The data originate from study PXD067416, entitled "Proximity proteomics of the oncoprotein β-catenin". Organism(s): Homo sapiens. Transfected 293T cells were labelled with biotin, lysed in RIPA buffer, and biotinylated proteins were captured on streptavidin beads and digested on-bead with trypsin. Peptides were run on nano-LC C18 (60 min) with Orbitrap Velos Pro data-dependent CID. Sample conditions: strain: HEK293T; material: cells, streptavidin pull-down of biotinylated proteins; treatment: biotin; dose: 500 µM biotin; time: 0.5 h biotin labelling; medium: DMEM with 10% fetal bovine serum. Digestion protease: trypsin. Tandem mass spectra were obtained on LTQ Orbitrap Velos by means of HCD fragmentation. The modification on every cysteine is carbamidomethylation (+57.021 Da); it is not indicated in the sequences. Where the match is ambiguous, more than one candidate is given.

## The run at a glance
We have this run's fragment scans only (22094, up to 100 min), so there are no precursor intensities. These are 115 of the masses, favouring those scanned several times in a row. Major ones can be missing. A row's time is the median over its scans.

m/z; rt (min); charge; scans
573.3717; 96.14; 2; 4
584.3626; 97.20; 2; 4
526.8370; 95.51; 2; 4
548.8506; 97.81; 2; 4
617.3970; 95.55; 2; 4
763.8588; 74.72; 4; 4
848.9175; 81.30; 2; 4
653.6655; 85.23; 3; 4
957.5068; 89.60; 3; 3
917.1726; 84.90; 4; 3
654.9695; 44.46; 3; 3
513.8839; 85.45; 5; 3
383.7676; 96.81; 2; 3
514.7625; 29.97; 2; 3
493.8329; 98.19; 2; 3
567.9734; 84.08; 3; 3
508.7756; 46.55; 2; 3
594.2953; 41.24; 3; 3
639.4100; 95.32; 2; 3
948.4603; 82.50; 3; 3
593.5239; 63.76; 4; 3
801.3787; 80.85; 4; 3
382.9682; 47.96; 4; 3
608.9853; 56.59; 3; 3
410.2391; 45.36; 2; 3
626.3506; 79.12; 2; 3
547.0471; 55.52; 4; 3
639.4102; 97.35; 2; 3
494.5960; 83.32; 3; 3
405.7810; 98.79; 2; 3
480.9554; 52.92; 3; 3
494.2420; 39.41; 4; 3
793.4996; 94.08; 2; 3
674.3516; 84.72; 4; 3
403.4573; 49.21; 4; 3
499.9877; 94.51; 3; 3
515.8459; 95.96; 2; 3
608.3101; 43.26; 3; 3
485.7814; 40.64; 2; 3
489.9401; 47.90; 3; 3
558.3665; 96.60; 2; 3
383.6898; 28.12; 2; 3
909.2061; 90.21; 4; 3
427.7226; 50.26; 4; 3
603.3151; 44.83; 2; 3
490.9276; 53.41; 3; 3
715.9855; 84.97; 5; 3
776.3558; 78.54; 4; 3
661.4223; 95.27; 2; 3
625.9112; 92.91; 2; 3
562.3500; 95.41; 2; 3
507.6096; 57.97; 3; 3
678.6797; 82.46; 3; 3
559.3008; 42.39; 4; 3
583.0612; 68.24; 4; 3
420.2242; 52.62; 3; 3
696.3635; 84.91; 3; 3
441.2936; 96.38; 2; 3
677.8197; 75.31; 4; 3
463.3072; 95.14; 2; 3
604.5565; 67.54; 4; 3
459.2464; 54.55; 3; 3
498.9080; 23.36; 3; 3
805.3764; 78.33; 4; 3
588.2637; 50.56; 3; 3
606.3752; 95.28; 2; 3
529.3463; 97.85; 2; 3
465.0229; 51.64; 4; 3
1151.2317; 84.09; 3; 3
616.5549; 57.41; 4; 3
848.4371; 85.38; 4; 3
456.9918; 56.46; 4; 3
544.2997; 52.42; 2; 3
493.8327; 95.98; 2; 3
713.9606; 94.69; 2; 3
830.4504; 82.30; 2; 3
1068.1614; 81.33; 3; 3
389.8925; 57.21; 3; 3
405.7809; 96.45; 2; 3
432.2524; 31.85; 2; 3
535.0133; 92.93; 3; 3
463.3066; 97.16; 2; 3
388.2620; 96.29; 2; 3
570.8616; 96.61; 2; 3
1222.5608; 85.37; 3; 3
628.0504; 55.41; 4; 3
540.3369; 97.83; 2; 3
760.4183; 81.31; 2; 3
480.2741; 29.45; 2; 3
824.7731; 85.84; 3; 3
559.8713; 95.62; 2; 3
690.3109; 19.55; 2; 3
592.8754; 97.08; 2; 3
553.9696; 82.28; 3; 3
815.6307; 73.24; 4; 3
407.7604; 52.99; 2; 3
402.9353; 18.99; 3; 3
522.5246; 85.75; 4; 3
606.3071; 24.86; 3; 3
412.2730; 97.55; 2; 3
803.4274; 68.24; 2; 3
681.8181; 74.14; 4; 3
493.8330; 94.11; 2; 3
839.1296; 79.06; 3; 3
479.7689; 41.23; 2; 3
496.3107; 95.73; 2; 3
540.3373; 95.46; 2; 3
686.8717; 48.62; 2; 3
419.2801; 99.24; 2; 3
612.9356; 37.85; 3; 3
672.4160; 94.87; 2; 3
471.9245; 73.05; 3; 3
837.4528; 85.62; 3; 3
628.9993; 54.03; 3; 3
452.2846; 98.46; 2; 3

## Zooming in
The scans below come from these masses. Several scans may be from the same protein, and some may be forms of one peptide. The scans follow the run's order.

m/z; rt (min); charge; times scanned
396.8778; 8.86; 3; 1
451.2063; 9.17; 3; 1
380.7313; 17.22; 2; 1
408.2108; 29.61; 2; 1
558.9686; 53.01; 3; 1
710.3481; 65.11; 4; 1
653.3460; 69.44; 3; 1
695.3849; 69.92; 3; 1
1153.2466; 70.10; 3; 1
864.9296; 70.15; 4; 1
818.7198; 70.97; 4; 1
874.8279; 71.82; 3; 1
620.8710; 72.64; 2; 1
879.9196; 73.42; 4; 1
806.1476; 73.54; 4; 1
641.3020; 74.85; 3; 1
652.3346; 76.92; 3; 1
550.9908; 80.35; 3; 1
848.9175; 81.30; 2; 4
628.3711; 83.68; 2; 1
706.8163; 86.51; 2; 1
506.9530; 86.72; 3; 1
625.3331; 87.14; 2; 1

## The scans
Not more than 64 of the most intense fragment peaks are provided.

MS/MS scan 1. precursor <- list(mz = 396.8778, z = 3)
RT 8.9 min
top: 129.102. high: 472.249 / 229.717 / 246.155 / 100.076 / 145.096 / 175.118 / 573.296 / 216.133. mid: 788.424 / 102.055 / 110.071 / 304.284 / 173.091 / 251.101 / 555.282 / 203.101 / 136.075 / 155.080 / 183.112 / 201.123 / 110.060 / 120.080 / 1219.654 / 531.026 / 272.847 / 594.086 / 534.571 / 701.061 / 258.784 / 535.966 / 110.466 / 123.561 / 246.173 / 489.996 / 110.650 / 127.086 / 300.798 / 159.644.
Assigned peaks: 175.118 (y1 +R), 246.155 (y2 +A), 472.249 (y4 +PE), 573.296 (y5 +T), 788.424 (y7 +SK), 173.091 (b2 +AT), 555.282 (y5-H2O), 155.080 (b2-H2O), 145.096 (a2), 102.055 (Imm-E)
Interpretation: ATEVSKTPEAR, probability 99%

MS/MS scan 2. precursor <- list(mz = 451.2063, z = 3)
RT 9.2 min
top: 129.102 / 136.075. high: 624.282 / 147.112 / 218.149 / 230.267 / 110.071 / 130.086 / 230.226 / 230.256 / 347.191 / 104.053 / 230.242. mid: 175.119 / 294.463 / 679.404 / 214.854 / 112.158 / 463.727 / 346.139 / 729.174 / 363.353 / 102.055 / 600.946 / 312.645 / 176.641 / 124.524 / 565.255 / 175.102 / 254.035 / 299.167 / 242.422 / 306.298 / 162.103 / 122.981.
Assigned peaks: 147.112 (y1 +K), 218.149 (y2 +A), 347.191 (y3 +E), 624.282 (b6), 312.645 (b6^2+), 129.102 (y1-H2O), 130.086 (y1-NH3), 102.055 (Imm-E), 104.053 (Imm-M), 110.071 (Imm-H), 136.075 (Imm-Y)
Interpretation: HRGSADYSMEAK, probability 90%

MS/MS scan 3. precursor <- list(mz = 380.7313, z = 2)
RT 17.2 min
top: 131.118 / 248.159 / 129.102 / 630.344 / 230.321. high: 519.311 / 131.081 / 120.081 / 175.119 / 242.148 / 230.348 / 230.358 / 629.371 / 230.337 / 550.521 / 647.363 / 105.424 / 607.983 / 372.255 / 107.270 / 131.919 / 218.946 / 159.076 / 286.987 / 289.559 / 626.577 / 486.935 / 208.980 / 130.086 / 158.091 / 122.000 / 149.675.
Assigned peaks: 248.159 (y2 +TK), 519.311 (y5 +ASL), 647.363 (y6 +Q), 242.148 (b2 +LQ), 129.102 (y1-H2O), 130.086 (y1-NH3), 629.371 (y6-H2O), 630.344 (y6-NH3)
Interpretation: LQASLTK, probability 45% / anything else, probability 55%

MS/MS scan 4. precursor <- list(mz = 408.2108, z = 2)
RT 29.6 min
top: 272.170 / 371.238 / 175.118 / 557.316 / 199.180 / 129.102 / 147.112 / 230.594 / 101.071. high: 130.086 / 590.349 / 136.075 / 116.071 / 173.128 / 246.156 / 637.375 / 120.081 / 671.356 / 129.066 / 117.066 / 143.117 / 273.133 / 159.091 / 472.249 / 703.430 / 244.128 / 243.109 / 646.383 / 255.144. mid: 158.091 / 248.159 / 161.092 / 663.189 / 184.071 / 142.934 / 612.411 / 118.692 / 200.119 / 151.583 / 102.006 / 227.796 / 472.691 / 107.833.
Assigned peaks: 175.118 (y1 +R), 272.170 (y2 +P), 371.238 (y3 +V), 557.316 (y4 +W), 671.356 (y5 +N), 158.091 (y1-NH3), 255.144 (y2-NH3), 117.066 (a2), 159.091 (Imm-W)
Interpretation: GSNWVPR, probability 90%

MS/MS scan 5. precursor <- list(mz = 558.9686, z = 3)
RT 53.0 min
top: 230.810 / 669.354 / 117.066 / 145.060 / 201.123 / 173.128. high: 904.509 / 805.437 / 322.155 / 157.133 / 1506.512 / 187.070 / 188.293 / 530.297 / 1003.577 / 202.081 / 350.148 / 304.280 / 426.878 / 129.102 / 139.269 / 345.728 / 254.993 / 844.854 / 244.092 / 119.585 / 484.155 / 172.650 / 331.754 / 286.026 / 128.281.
Assigned peaks: 805.437 (y7), 904.509 (y8 +V), 1003.577 (y9 +V), 145.060 (b2 +SG), 202.081 (b3 +G), 129.102 (y1-H2O), 117.066 (a2), 244.092 (internal GGE)
Interpretation: SGGELDIVVTSNKEVK, probability 90%

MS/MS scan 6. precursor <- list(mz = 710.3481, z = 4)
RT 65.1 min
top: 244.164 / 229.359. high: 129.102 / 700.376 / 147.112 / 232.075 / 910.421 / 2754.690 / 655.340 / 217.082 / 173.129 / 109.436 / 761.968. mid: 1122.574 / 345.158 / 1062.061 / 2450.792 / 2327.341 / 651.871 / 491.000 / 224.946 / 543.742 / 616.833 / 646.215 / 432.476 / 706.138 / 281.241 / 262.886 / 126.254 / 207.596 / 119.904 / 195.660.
Assigned peaks: 147.112 (y1 +K), 244.164 (y2 +P), 232.075 (b2 +CA), 345.158 (b3 +I), 700.376 (b7), 129.102 (y1-H2O), 655.340 (y6-H2O), 910.421 (y17-H2O^2+)
Interpretation: CAIKGGLLTSEEDSGFSTSPKDNSLPK, probability 60% / anything else, probability 40%

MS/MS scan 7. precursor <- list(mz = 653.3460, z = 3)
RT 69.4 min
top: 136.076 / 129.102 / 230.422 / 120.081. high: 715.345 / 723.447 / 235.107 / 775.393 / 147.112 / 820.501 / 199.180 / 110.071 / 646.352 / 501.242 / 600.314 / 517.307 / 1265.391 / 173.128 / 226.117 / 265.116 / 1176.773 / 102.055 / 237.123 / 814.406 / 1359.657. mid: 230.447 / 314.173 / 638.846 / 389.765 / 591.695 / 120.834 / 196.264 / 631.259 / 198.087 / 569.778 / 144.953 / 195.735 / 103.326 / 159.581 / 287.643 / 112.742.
Assigned peaks: none made
Interpretation: none found

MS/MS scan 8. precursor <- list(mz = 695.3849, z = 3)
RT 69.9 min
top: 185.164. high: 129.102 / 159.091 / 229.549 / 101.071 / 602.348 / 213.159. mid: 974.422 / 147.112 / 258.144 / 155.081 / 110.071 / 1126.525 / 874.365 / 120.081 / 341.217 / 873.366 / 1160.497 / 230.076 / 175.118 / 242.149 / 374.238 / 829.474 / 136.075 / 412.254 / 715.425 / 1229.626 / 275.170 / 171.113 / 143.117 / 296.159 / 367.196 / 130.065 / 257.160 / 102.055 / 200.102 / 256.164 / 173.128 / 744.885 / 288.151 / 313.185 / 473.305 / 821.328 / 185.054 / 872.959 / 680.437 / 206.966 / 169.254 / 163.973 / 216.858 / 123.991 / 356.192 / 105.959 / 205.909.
Assigned peaks: 147.112 (y1 +K), 275.170 (y2 +Q), 374.238 (y3 +V), 473.305 (y4 +V), 602.348 (y5 +E), 715.425 (y6 +I), 829.474 (y7 +N), 1229.626 (y11), 744.885 (y13^2+ +MK), 213.159 (b2 +VI), 341.217 (b3 +Q), 412.254 (b4 +A), 129.102 (y1-H2O), 257.160 (y2-H2O), 258.144 (y2-NH3), 185.164 (a2), 256.164 (internal ALA), 313.185 (internal IQA), 101.071 (Imm-Q), 102.055 (Imm-E)
Interpretation: VIQALAMKGDVENIEVVQK, probability 99%

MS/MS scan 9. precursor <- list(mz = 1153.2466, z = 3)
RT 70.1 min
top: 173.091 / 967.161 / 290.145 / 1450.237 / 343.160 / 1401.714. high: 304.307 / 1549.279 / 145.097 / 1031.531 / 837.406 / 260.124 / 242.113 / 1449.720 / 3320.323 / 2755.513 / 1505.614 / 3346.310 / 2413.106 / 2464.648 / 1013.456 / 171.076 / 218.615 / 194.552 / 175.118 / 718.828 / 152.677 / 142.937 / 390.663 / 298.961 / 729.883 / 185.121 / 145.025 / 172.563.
Assigned peaks: 175.118 (y1 +R), 290.145 (y2 +D), 1031.531 (y19^2+), 1401.714 (y27^2+), 1450.237 (y28^2+ +P), 1549.279 (y30^2+ +PT), 173.091 (b2 +TA), 260.124 (b3 +S), 242.113 (b3-H2O), 343.160 (b4-H2O), 145.097 (a2)
Interpretation: TASTPTPPQ[+0.9840]TGGGLEPQANGETPQVAVIVRPDDR, probability 50% / anything else, probability 50%

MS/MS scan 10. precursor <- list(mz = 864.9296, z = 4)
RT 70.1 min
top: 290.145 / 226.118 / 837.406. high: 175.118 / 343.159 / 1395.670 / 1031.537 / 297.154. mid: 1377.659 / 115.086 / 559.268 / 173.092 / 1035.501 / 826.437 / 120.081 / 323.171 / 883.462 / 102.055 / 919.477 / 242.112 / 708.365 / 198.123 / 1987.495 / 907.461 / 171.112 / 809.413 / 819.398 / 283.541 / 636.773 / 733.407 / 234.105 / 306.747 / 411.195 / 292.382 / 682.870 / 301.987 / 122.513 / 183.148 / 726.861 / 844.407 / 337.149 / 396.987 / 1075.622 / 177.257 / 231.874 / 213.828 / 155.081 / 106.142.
Assigned peaks: 175.118 (y1 +R), 290.145 (y2 +D), 733.407 (y13^2+), 826.437 (y15^2+ +GE), 883.462 (y16^2+ +N), 1031.537 (y19^2+ +PQA), 173.092 (b2 +TA), 559.268 (b6), 1395.670 (b15), 155.081 (b2-H2O), 242.112 (b3-H2O), 343.159 (b4-H2O), 1377.659 (b15-H2O), 297.154 (internal PQA), 323.171 (internal PPQ), 411.195 (internal PQAN), 102.055 (Imm-E)
Interpretation: TASTPTPPQTGGGLEPQANGETPQVAVIVRPDDR, probability 60% / anything else, probability 40%

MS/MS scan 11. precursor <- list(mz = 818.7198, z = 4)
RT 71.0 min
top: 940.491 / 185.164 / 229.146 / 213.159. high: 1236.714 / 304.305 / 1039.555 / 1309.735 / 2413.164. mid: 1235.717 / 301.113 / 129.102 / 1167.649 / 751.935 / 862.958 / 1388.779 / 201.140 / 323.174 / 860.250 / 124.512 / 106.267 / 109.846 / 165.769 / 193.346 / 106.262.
Assigned peaks: 940.491 (y9), 1039.555 (y10 +V), 1167.649 (y11 +K), 1309.735 (y13 +AA), 213.159 (b2 +VL), 185.164 (a2)
Interpretation: VLTGTPLRPGVSIVSGNTVLAAKVPGNQAAVQR via the M+1 peak, probability 55% / VLTGTPLRPGVSIVSGN[+0.9840]TVLAAKVPGNQAAVQR, probability 5% / anything else, probability 40%

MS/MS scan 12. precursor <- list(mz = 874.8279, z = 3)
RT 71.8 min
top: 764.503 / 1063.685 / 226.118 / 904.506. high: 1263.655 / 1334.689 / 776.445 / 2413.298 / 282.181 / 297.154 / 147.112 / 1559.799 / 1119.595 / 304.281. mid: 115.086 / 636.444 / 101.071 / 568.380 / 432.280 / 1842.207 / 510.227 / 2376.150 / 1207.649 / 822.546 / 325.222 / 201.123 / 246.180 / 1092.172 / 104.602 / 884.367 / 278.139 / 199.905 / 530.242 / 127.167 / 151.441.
Assigned peaks: 147.112 (y1 +K), 246.180 (y2 +V), 432.280 (y4 +SV), 776.445 (y8), 904.506 (y10 +GA), 1119.595 (y12 +SQ), 1263.655 (y14 +GS), 1334.689 (y15 +A), 1559.799 (y17 +PQ), 201.123 (b2 +LS), 822.546 (b8), 1063.685 (b10 +LQ), 282.181 (b3-H2O), 226.118 (internal QP), 297.154 (internal PQA), 325.222 (internal PVK), 636.444 (internal PVKVVL), 101.071 (Imm-Q)
Interpretation: LSVPVKVVLQPQAGSSQGASSGLSVVK, probability 90%

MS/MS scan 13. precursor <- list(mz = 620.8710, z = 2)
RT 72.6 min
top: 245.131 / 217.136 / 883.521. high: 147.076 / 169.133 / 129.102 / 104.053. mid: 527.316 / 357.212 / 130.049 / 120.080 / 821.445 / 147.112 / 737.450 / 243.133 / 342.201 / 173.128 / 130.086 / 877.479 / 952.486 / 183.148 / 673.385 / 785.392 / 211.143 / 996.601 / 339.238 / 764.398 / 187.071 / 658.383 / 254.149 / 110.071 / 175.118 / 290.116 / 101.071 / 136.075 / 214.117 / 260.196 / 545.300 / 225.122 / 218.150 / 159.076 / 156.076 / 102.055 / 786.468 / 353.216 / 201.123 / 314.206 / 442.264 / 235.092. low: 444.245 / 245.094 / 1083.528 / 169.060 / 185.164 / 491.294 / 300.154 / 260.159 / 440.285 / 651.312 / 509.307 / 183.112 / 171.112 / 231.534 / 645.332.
Assigned peaks: 147.076 (y1 +Q), 260.159 (y2 +L), 357.212 (y3 +P), 444.245 (y4 +S), 673.385 (y6 +KT), 786.468 (y7 +L), 883.521 (y8 +P), 442.264 (y8^2+), 996.601 (y9 +I), 245.131 (b2 +IM), 491.294 (b9^2+), 130.049 (y1-NH3), 243.133 (y2-NH3), 217.136 (a2), 183.148 (internal IP-CO), 211.143 (internal IP), 339.238 (internal PLK), 440.285 (internal PLKT), 527.316 (internal PLKTS), 101.071 (Imm-Q), 104.053 (Imm-M)
Interpretation: IMIPLKTSPLQ, probability 99%

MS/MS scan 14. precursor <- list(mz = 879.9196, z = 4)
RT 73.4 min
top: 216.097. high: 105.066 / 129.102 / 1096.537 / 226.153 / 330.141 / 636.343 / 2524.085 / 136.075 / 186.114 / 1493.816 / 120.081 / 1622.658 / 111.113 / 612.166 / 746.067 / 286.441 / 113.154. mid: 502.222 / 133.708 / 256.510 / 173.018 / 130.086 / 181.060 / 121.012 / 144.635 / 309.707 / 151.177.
Assigned peaks: 1096.537 (y10), 216.097 (b2 +SQ), 330.141 (b3 +N), 502.222 (b5 +AT), 129.102 (y1-H2O), 130.086 (y1-NH3), 120.081 (Imm-F), 136.075 (Imm-Y)
Interpretation: SQNATPKGPNAAYDFSQAATTGELAANKSEMAFK, probability 60% / anything else, probability 40%

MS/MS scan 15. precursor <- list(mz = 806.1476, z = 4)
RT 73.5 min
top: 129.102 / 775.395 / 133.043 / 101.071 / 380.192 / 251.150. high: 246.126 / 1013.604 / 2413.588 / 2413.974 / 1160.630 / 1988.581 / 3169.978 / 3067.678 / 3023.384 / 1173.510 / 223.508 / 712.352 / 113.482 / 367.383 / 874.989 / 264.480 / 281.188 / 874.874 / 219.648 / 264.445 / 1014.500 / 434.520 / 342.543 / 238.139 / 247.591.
Assigned peaks: 775.395 (y7), 1160.630 (y11), 251.150 (b2 +LH), 380.192 (b3 +E), 129.102 (y1-H2O), 101.071 (Imm-Q), 133.043 (Imm-C(cam))
Interpretation: LHEPYASSQCIASPNFGTVSGLKPASMLEK via the M+2 peak, probability 50% / LHEPYASSQCIASPN[+0.9840]FGTVSGLKPASMLEK via the M+1 peak, probability 5% / anything else, probability 45%

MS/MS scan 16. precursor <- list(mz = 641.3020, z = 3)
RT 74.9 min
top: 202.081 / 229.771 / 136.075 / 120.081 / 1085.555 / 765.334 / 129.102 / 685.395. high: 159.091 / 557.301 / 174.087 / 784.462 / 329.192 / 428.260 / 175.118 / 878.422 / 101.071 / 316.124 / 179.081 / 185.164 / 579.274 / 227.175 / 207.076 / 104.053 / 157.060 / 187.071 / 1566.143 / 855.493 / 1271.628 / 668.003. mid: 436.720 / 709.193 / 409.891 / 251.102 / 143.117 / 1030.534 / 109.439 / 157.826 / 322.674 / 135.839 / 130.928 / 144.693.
Assigned peaks: 175.118 (y1 +R), 329.192 (y3 +GP), 428.260 (y4 +V), 557.301 (y5 +E), 685.395 (y6 +K), 784.462 (y7 +V), 855.493 (y8 +A), 1085.555 (y10 +DD), 1271.628 (y11 +W), 202.081 (b2 +NS), 316.124 (b3 +N), 174.087 (a2), 187.071 (internal DA), 104.053 (Imm-M), 120.081 (Imm-F), 159.091 (Imm-W)
Interpretation: NSNMGFWDDAVKEVGPR, probability 99%

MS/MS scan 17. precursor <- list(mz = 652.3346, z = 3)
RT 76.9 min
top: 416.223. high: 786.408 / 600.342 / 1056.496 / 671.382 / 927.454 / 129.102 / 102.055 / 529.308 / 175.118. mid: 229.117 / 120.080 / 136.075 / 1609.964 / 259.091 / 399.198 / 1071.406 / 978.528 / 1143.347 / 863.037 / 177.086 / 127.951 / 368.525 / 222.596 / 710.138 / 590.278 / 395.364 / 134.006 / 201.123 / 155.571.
Assigned peaks: 175.118 (y1 +R), 416.223 (y4 +PGS), 529.308 (y5 +I), 600.342 (y6 +A), 671.382 (y7 +A), 786.408 (y8 +D), 927.454 (b8), 1056.496 (b9 +E), 399.198 (y4-NH3), 201.123 (internal LD-CO), 229.117 (internal LD), 259.091 (internal EE), 102.055 (Imm-E)
Interpretation: KGPELCLEELDAAIPGSR, probability 90%

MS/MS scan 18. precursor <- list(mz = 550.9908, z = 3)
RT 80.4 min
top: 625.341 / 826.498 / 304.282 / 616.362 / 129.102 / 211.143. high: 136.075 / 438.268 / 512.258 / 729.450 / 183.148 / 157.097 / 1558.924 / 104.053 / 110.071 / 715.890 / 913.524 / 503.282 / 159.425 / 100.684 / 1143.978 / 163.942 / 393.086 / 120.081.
Assigned peaks: 503.282 (y4), 616.362 (y5 +L), 729.450 (y6 +L), 826.498 (y7 +P), 913.524 (y8 +S), 512.258 (b5), 625.341 (b6 +I), 129.102 (y1-H2O), 157.097 (internal GV), 183.148 (internal PL-CO), 211.143 (internal PL), 438.268 (internal PLLN), 110.071 (Imm-H), 120.081 (Imm-F)
Interpretation: FHGVAILSPLLNIEK, probability 99%

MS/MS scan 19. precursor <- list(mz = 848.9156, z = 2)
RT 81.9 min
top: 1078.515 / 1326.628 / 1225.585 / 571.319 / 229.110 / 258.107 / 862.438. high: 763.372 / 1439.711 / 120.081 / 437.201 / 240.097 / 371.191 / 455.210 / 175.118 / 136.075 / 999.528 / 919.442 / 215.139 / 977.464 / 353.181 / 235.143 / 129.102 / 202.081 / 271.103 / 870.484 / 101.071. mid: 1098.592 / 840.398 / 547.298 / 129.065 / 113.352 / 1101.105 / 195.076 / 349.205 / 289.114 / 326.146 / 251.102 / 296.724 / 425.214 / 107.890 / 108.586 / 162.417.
Assigned peaks: 175.118 (y1 +R), 547.298 (y4 +QLM), 763.372 (y6 +SE), 862.438 (y7 +V), 977.464 (y8 +D), 1078.515 (y9 +T), 1225.585 (y10 +F), 1326.628 (y11 +T), 1439.711 (y12 +I), 258.107 (b2 +QE), 371.191 (b3 +I), 240.097 (b2-H2O), 353.181 (b3-H2O), 455.210 (b4-NH3), 101.071 (a1), 840.398 (parent-NH3^2+), 215.139 (internal IT), 120.081 (Imm-F)
Interpretation: QEITFTDVSEQLMR, probability 99%
Apparently also in the isolation window: NSSYFVEWIPNNVK [z=2] - 202.081 (b2), 289.114 (b3), 571.319 (y5), 870.484 (y7), 1098.592 (y9)

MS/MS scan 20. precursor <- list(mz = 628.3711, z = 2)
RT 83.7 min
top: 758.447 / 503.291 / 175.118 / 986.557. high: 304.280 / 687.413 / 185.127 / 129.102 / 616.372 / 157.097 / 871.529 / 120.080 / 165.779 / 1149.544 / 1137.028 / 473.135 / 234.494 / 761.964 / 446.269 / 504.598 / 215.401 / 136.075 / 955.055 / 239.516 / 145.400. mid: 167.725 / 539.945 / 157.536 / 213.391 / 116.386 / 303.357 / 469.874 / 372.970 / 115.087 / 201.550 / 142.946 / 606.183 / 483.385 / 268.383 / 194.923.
Assigned peaks: 175.118 (y1 +R), 446.269 (y4 +ITG), 503.291 (y5 +G), 616.372 (y6 +L), 687.413 (y7 +A), 758.447 (y8 +A), 871.529 (y9 +L), 986.557 (y10 +D), 157.097 (b2 +GV), 129.102 (a2), 185.127 (internal LA)
Interpretation: GVIDLAALGITGR, probability 99%

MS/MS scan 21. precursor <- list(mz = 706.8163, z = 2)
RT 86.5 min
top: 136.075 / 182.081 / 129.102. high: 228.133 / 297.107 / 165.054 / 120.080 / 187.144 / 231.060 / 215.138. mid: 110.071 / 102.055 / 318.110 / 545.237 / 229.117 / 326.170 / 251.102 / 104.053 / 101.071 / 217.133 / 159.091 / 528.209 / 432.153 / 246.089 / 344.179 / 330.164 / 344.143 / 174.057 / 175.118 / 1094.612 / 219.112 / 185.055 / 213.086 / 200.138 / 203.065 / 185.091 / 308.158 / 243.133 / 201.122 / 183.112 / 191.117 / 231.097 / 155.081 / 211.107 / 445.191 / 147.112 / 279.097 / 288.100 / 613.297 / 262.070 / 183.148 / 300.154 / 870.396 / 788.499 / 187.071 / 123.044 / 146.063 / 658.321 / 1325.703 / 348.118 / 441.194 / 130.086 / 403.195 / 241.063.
Assigned peaks: 182.081 (y1 +Y), 297.107 (y2 +D), 228.133 (b2 +LN), 545.237 (b5 +MGE), 658.321 (b6 +I), 279.097 (y2-H2O), 211.107 (b2-NH3), 528.209 (b5-NH3), 870.396 (b8-H2O), 200.138 (a2), 300.154 (internal GEI), 318.110 (internal MGE), 326.170 (internal IET-H2O), 330.164 (internal TLD), 344.143 (internal LDD), 344.179 (internal IET), 432.153 (internal NMGE), 445.191 (internal TLDD), 102.055 (Imm-E), 104.053 (Imm-M), 136.075 (Imm-Y)
Interpretation: LNMGEIETLDDY, probability 90%

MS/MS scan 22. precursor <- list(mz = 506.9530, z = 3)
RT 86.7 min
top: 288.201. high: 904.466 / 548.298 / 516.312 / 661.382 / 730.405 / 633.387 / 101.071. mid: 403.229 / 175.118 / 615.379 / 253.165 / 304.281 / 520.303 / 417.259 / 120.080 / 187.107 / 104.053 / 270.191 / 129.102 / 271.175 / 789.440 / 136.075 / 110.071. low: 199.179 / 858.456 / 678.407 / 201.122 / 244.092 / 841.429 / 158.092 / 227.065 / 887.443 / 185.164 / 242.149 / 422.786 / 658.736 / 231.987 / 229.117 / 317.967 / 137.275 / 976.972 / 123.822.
Assigned peaks: 175.118 (y1 +R), 288.201 (y2 +L), 403.229 (y3 +D), 516.312 (y4 +I), 615.379 (y5 +V), 730.405 (y6 +D), 858.456 (y7 +Q), 270.191 (b2 +IR), 417.259 (b3 +F), 548.298 (b4 +M), 661.382 (b5 +L), 789.440 (b6 +Q), 904.466 (b7 +D), 158.092 (y1-NH3), 271.175 (y2-NH3), 841.429 (y7-NH3), 253.165 (b2-NH3), 887.443 (b7-NH3), 520.303 (a4), 633.387 (a5), 201.122 (internal ID-CO), 229.117 (internal ID), 242.149 (internal LQ), 244.092 (internal QD), 101.071 (Imm-Q), 104.053 (Imm-M), 120.080 (Imm-F)
Interpretation: IRFMLQDVIDLR, probability 50% / IRFMLQDVLDLR, probability 50%

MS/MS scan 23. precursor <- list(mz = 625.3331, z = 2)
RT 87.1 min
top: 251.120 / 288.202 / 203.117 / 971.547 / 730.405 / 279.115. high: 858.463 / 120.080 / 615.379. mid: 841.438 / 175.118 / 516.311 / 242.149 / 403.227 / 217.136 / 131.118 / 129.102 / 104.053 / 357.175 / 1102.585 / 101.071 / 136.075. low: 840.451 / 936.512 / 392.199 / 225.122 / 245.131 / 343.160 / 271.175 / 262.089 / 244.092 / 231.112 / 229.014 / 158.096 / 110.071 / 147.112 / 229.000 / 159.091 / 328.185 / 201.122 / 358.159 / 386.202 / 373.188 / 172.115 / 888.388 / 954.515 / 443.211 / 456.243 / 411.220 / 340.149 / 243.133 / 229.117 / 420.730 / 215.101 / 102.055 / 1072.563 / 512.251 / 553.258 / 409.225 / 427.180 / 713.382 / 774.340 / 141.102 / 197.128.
Assigned peaks: 175.118 (y1 +R), 288.202 (y2 +L), 403.227 (y3 +D), 516.311 (y4 +I), 615.379 (y5 +V), 730.405 (y6 +D), 858.463 (y7 +Q), 971.547 (y8 +L), 1102.585 (y9 +M), 279.115 (b2 +FM), 392.199 (b3 +L), 271.175 (y2-NH3), 386.202 (y3-NH3), 713.382 (y6-NH3), 840.451 (y7-H2O), 841.438 (y7-NH3), 420.730 (y7-H2O^2+), 954.515 (y8-NH3), 251.120 (a2), 201.122 (internal ID-CO), 215.101 (internal DV), 217.136 (internal ML-CO), 229.117 (internal ID), 242.149 (internal LQ), 244.092 (internal QD), 245.131 (internal ML), 328.185 (internal DVI), 343.160 (internal QDV), 357.175 (internal LQD), 373.188 (internal MLQ), 443.211 (internal DVID), 456.243 (internal LQDV), 101.071 (Imm-Q), 104.053 (Imm-M), 120.080 (Imm-F)
Interpretation: FMLQDVIDLR, probability 50% / FMLQDVLDLR, probability 50%

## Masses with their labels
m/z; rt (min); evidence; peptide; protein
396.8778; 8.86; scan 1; ATEVSKTPEAR; MAGED2
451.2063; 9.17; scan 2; HRGSADYSMEAK; TLE3
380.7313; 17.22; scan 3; LQASLTK (only a guess); CUX1, if the peptide is right
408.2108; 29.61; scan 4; GSNWVPR; EIF4G1
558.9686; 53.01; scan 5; SGGELDIVVTSNKEVK; PRRC1
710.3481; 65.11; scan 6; CAIKGGLLTSEEDSGFSTSPKDNSLPK (uncertain); ZNF148, if the peptide is right
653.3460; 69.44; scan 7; unlabelled; -
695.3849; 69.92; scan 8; VIQALAMKGDVENIEVVQK; LRPPRC
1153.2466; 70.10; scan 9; TASTPTPPQ[+0.9840]TGGGLEPQANGETPQVAVIVRPDDR (uncertain); EIF4G1, if the peptide is right
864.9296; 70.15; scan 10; TASTPTPPQTGGGLEPQANGETPQVAVIVRPDDR (uncertain); EIF4G1, if the peptide is right
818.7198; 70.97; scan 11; VLTGTPLRPGVSIVSGNTVLAAKVPGNQAAVQR via the M+1 peak (uncertain); CHD8, if the peptide is right
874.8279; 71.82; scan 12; LSVPVKVVLQPQAGSSQGASSGLSVVK; CHD8
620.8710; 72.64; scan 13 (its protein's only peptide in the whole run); IMIPLKTSPLQ; NIPSNAP2 (rests on one peptide)
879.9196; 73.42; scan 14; SQNATPKGPNAAYDFSQAATTGELAANKSEMAFK (uncertain); MAGED1, if the peptide is right
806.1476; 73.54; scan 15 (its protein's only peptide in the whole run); LHEPYASSQCIASPNFGTVSGLKPASMLEK via the M+2 peak (uncertain); CCP110, if the peptide is right (rests on one peptide)
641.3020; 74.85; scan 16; NSNMGFWDDAVKEVGPR; GIGYF2
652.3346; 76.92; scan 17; KGPELCLEELDAAIPGSR; KIF7
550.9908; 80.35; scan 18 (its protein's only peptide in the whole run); FHGVAILSPLLNIEK; CCP110 (rests on one peptide)
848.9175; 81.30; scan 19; QEITFTDVSEQLMR; ZNF148
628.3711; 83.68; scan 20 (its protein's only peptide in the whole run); GVIDLAALGITGR; PIK3R4 (rests on one peptide)
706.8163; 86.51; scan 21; LNMGEIETLDDY; GIGYF2
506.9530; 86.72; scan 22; IRFMLQDVIDLR (I or L uncertain); EIF4G1 (or a close relative)
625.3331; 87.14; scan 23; FMLQDVIDLR (I or L uncertain); EIF4G1 (or a close relative)

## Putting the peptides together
- Scans 4, 22 and 23: 3 peptides of Eukaryotic translation initiation factor 4 gamma 1 (EIF4G1, Q04637). These scans cover residues 975-993 of its 1599 residues. 2 of the peptides could also come from a close relative. Scans 9 and 10 may belong here too.
- Scans 16 and 21: 2 peptides of GRB10-interacting GYF protein 2 (GIGYF2, Q6Y7W6). These scans cover residues 1073-1089 and 1288-1299 of its 1299 residues.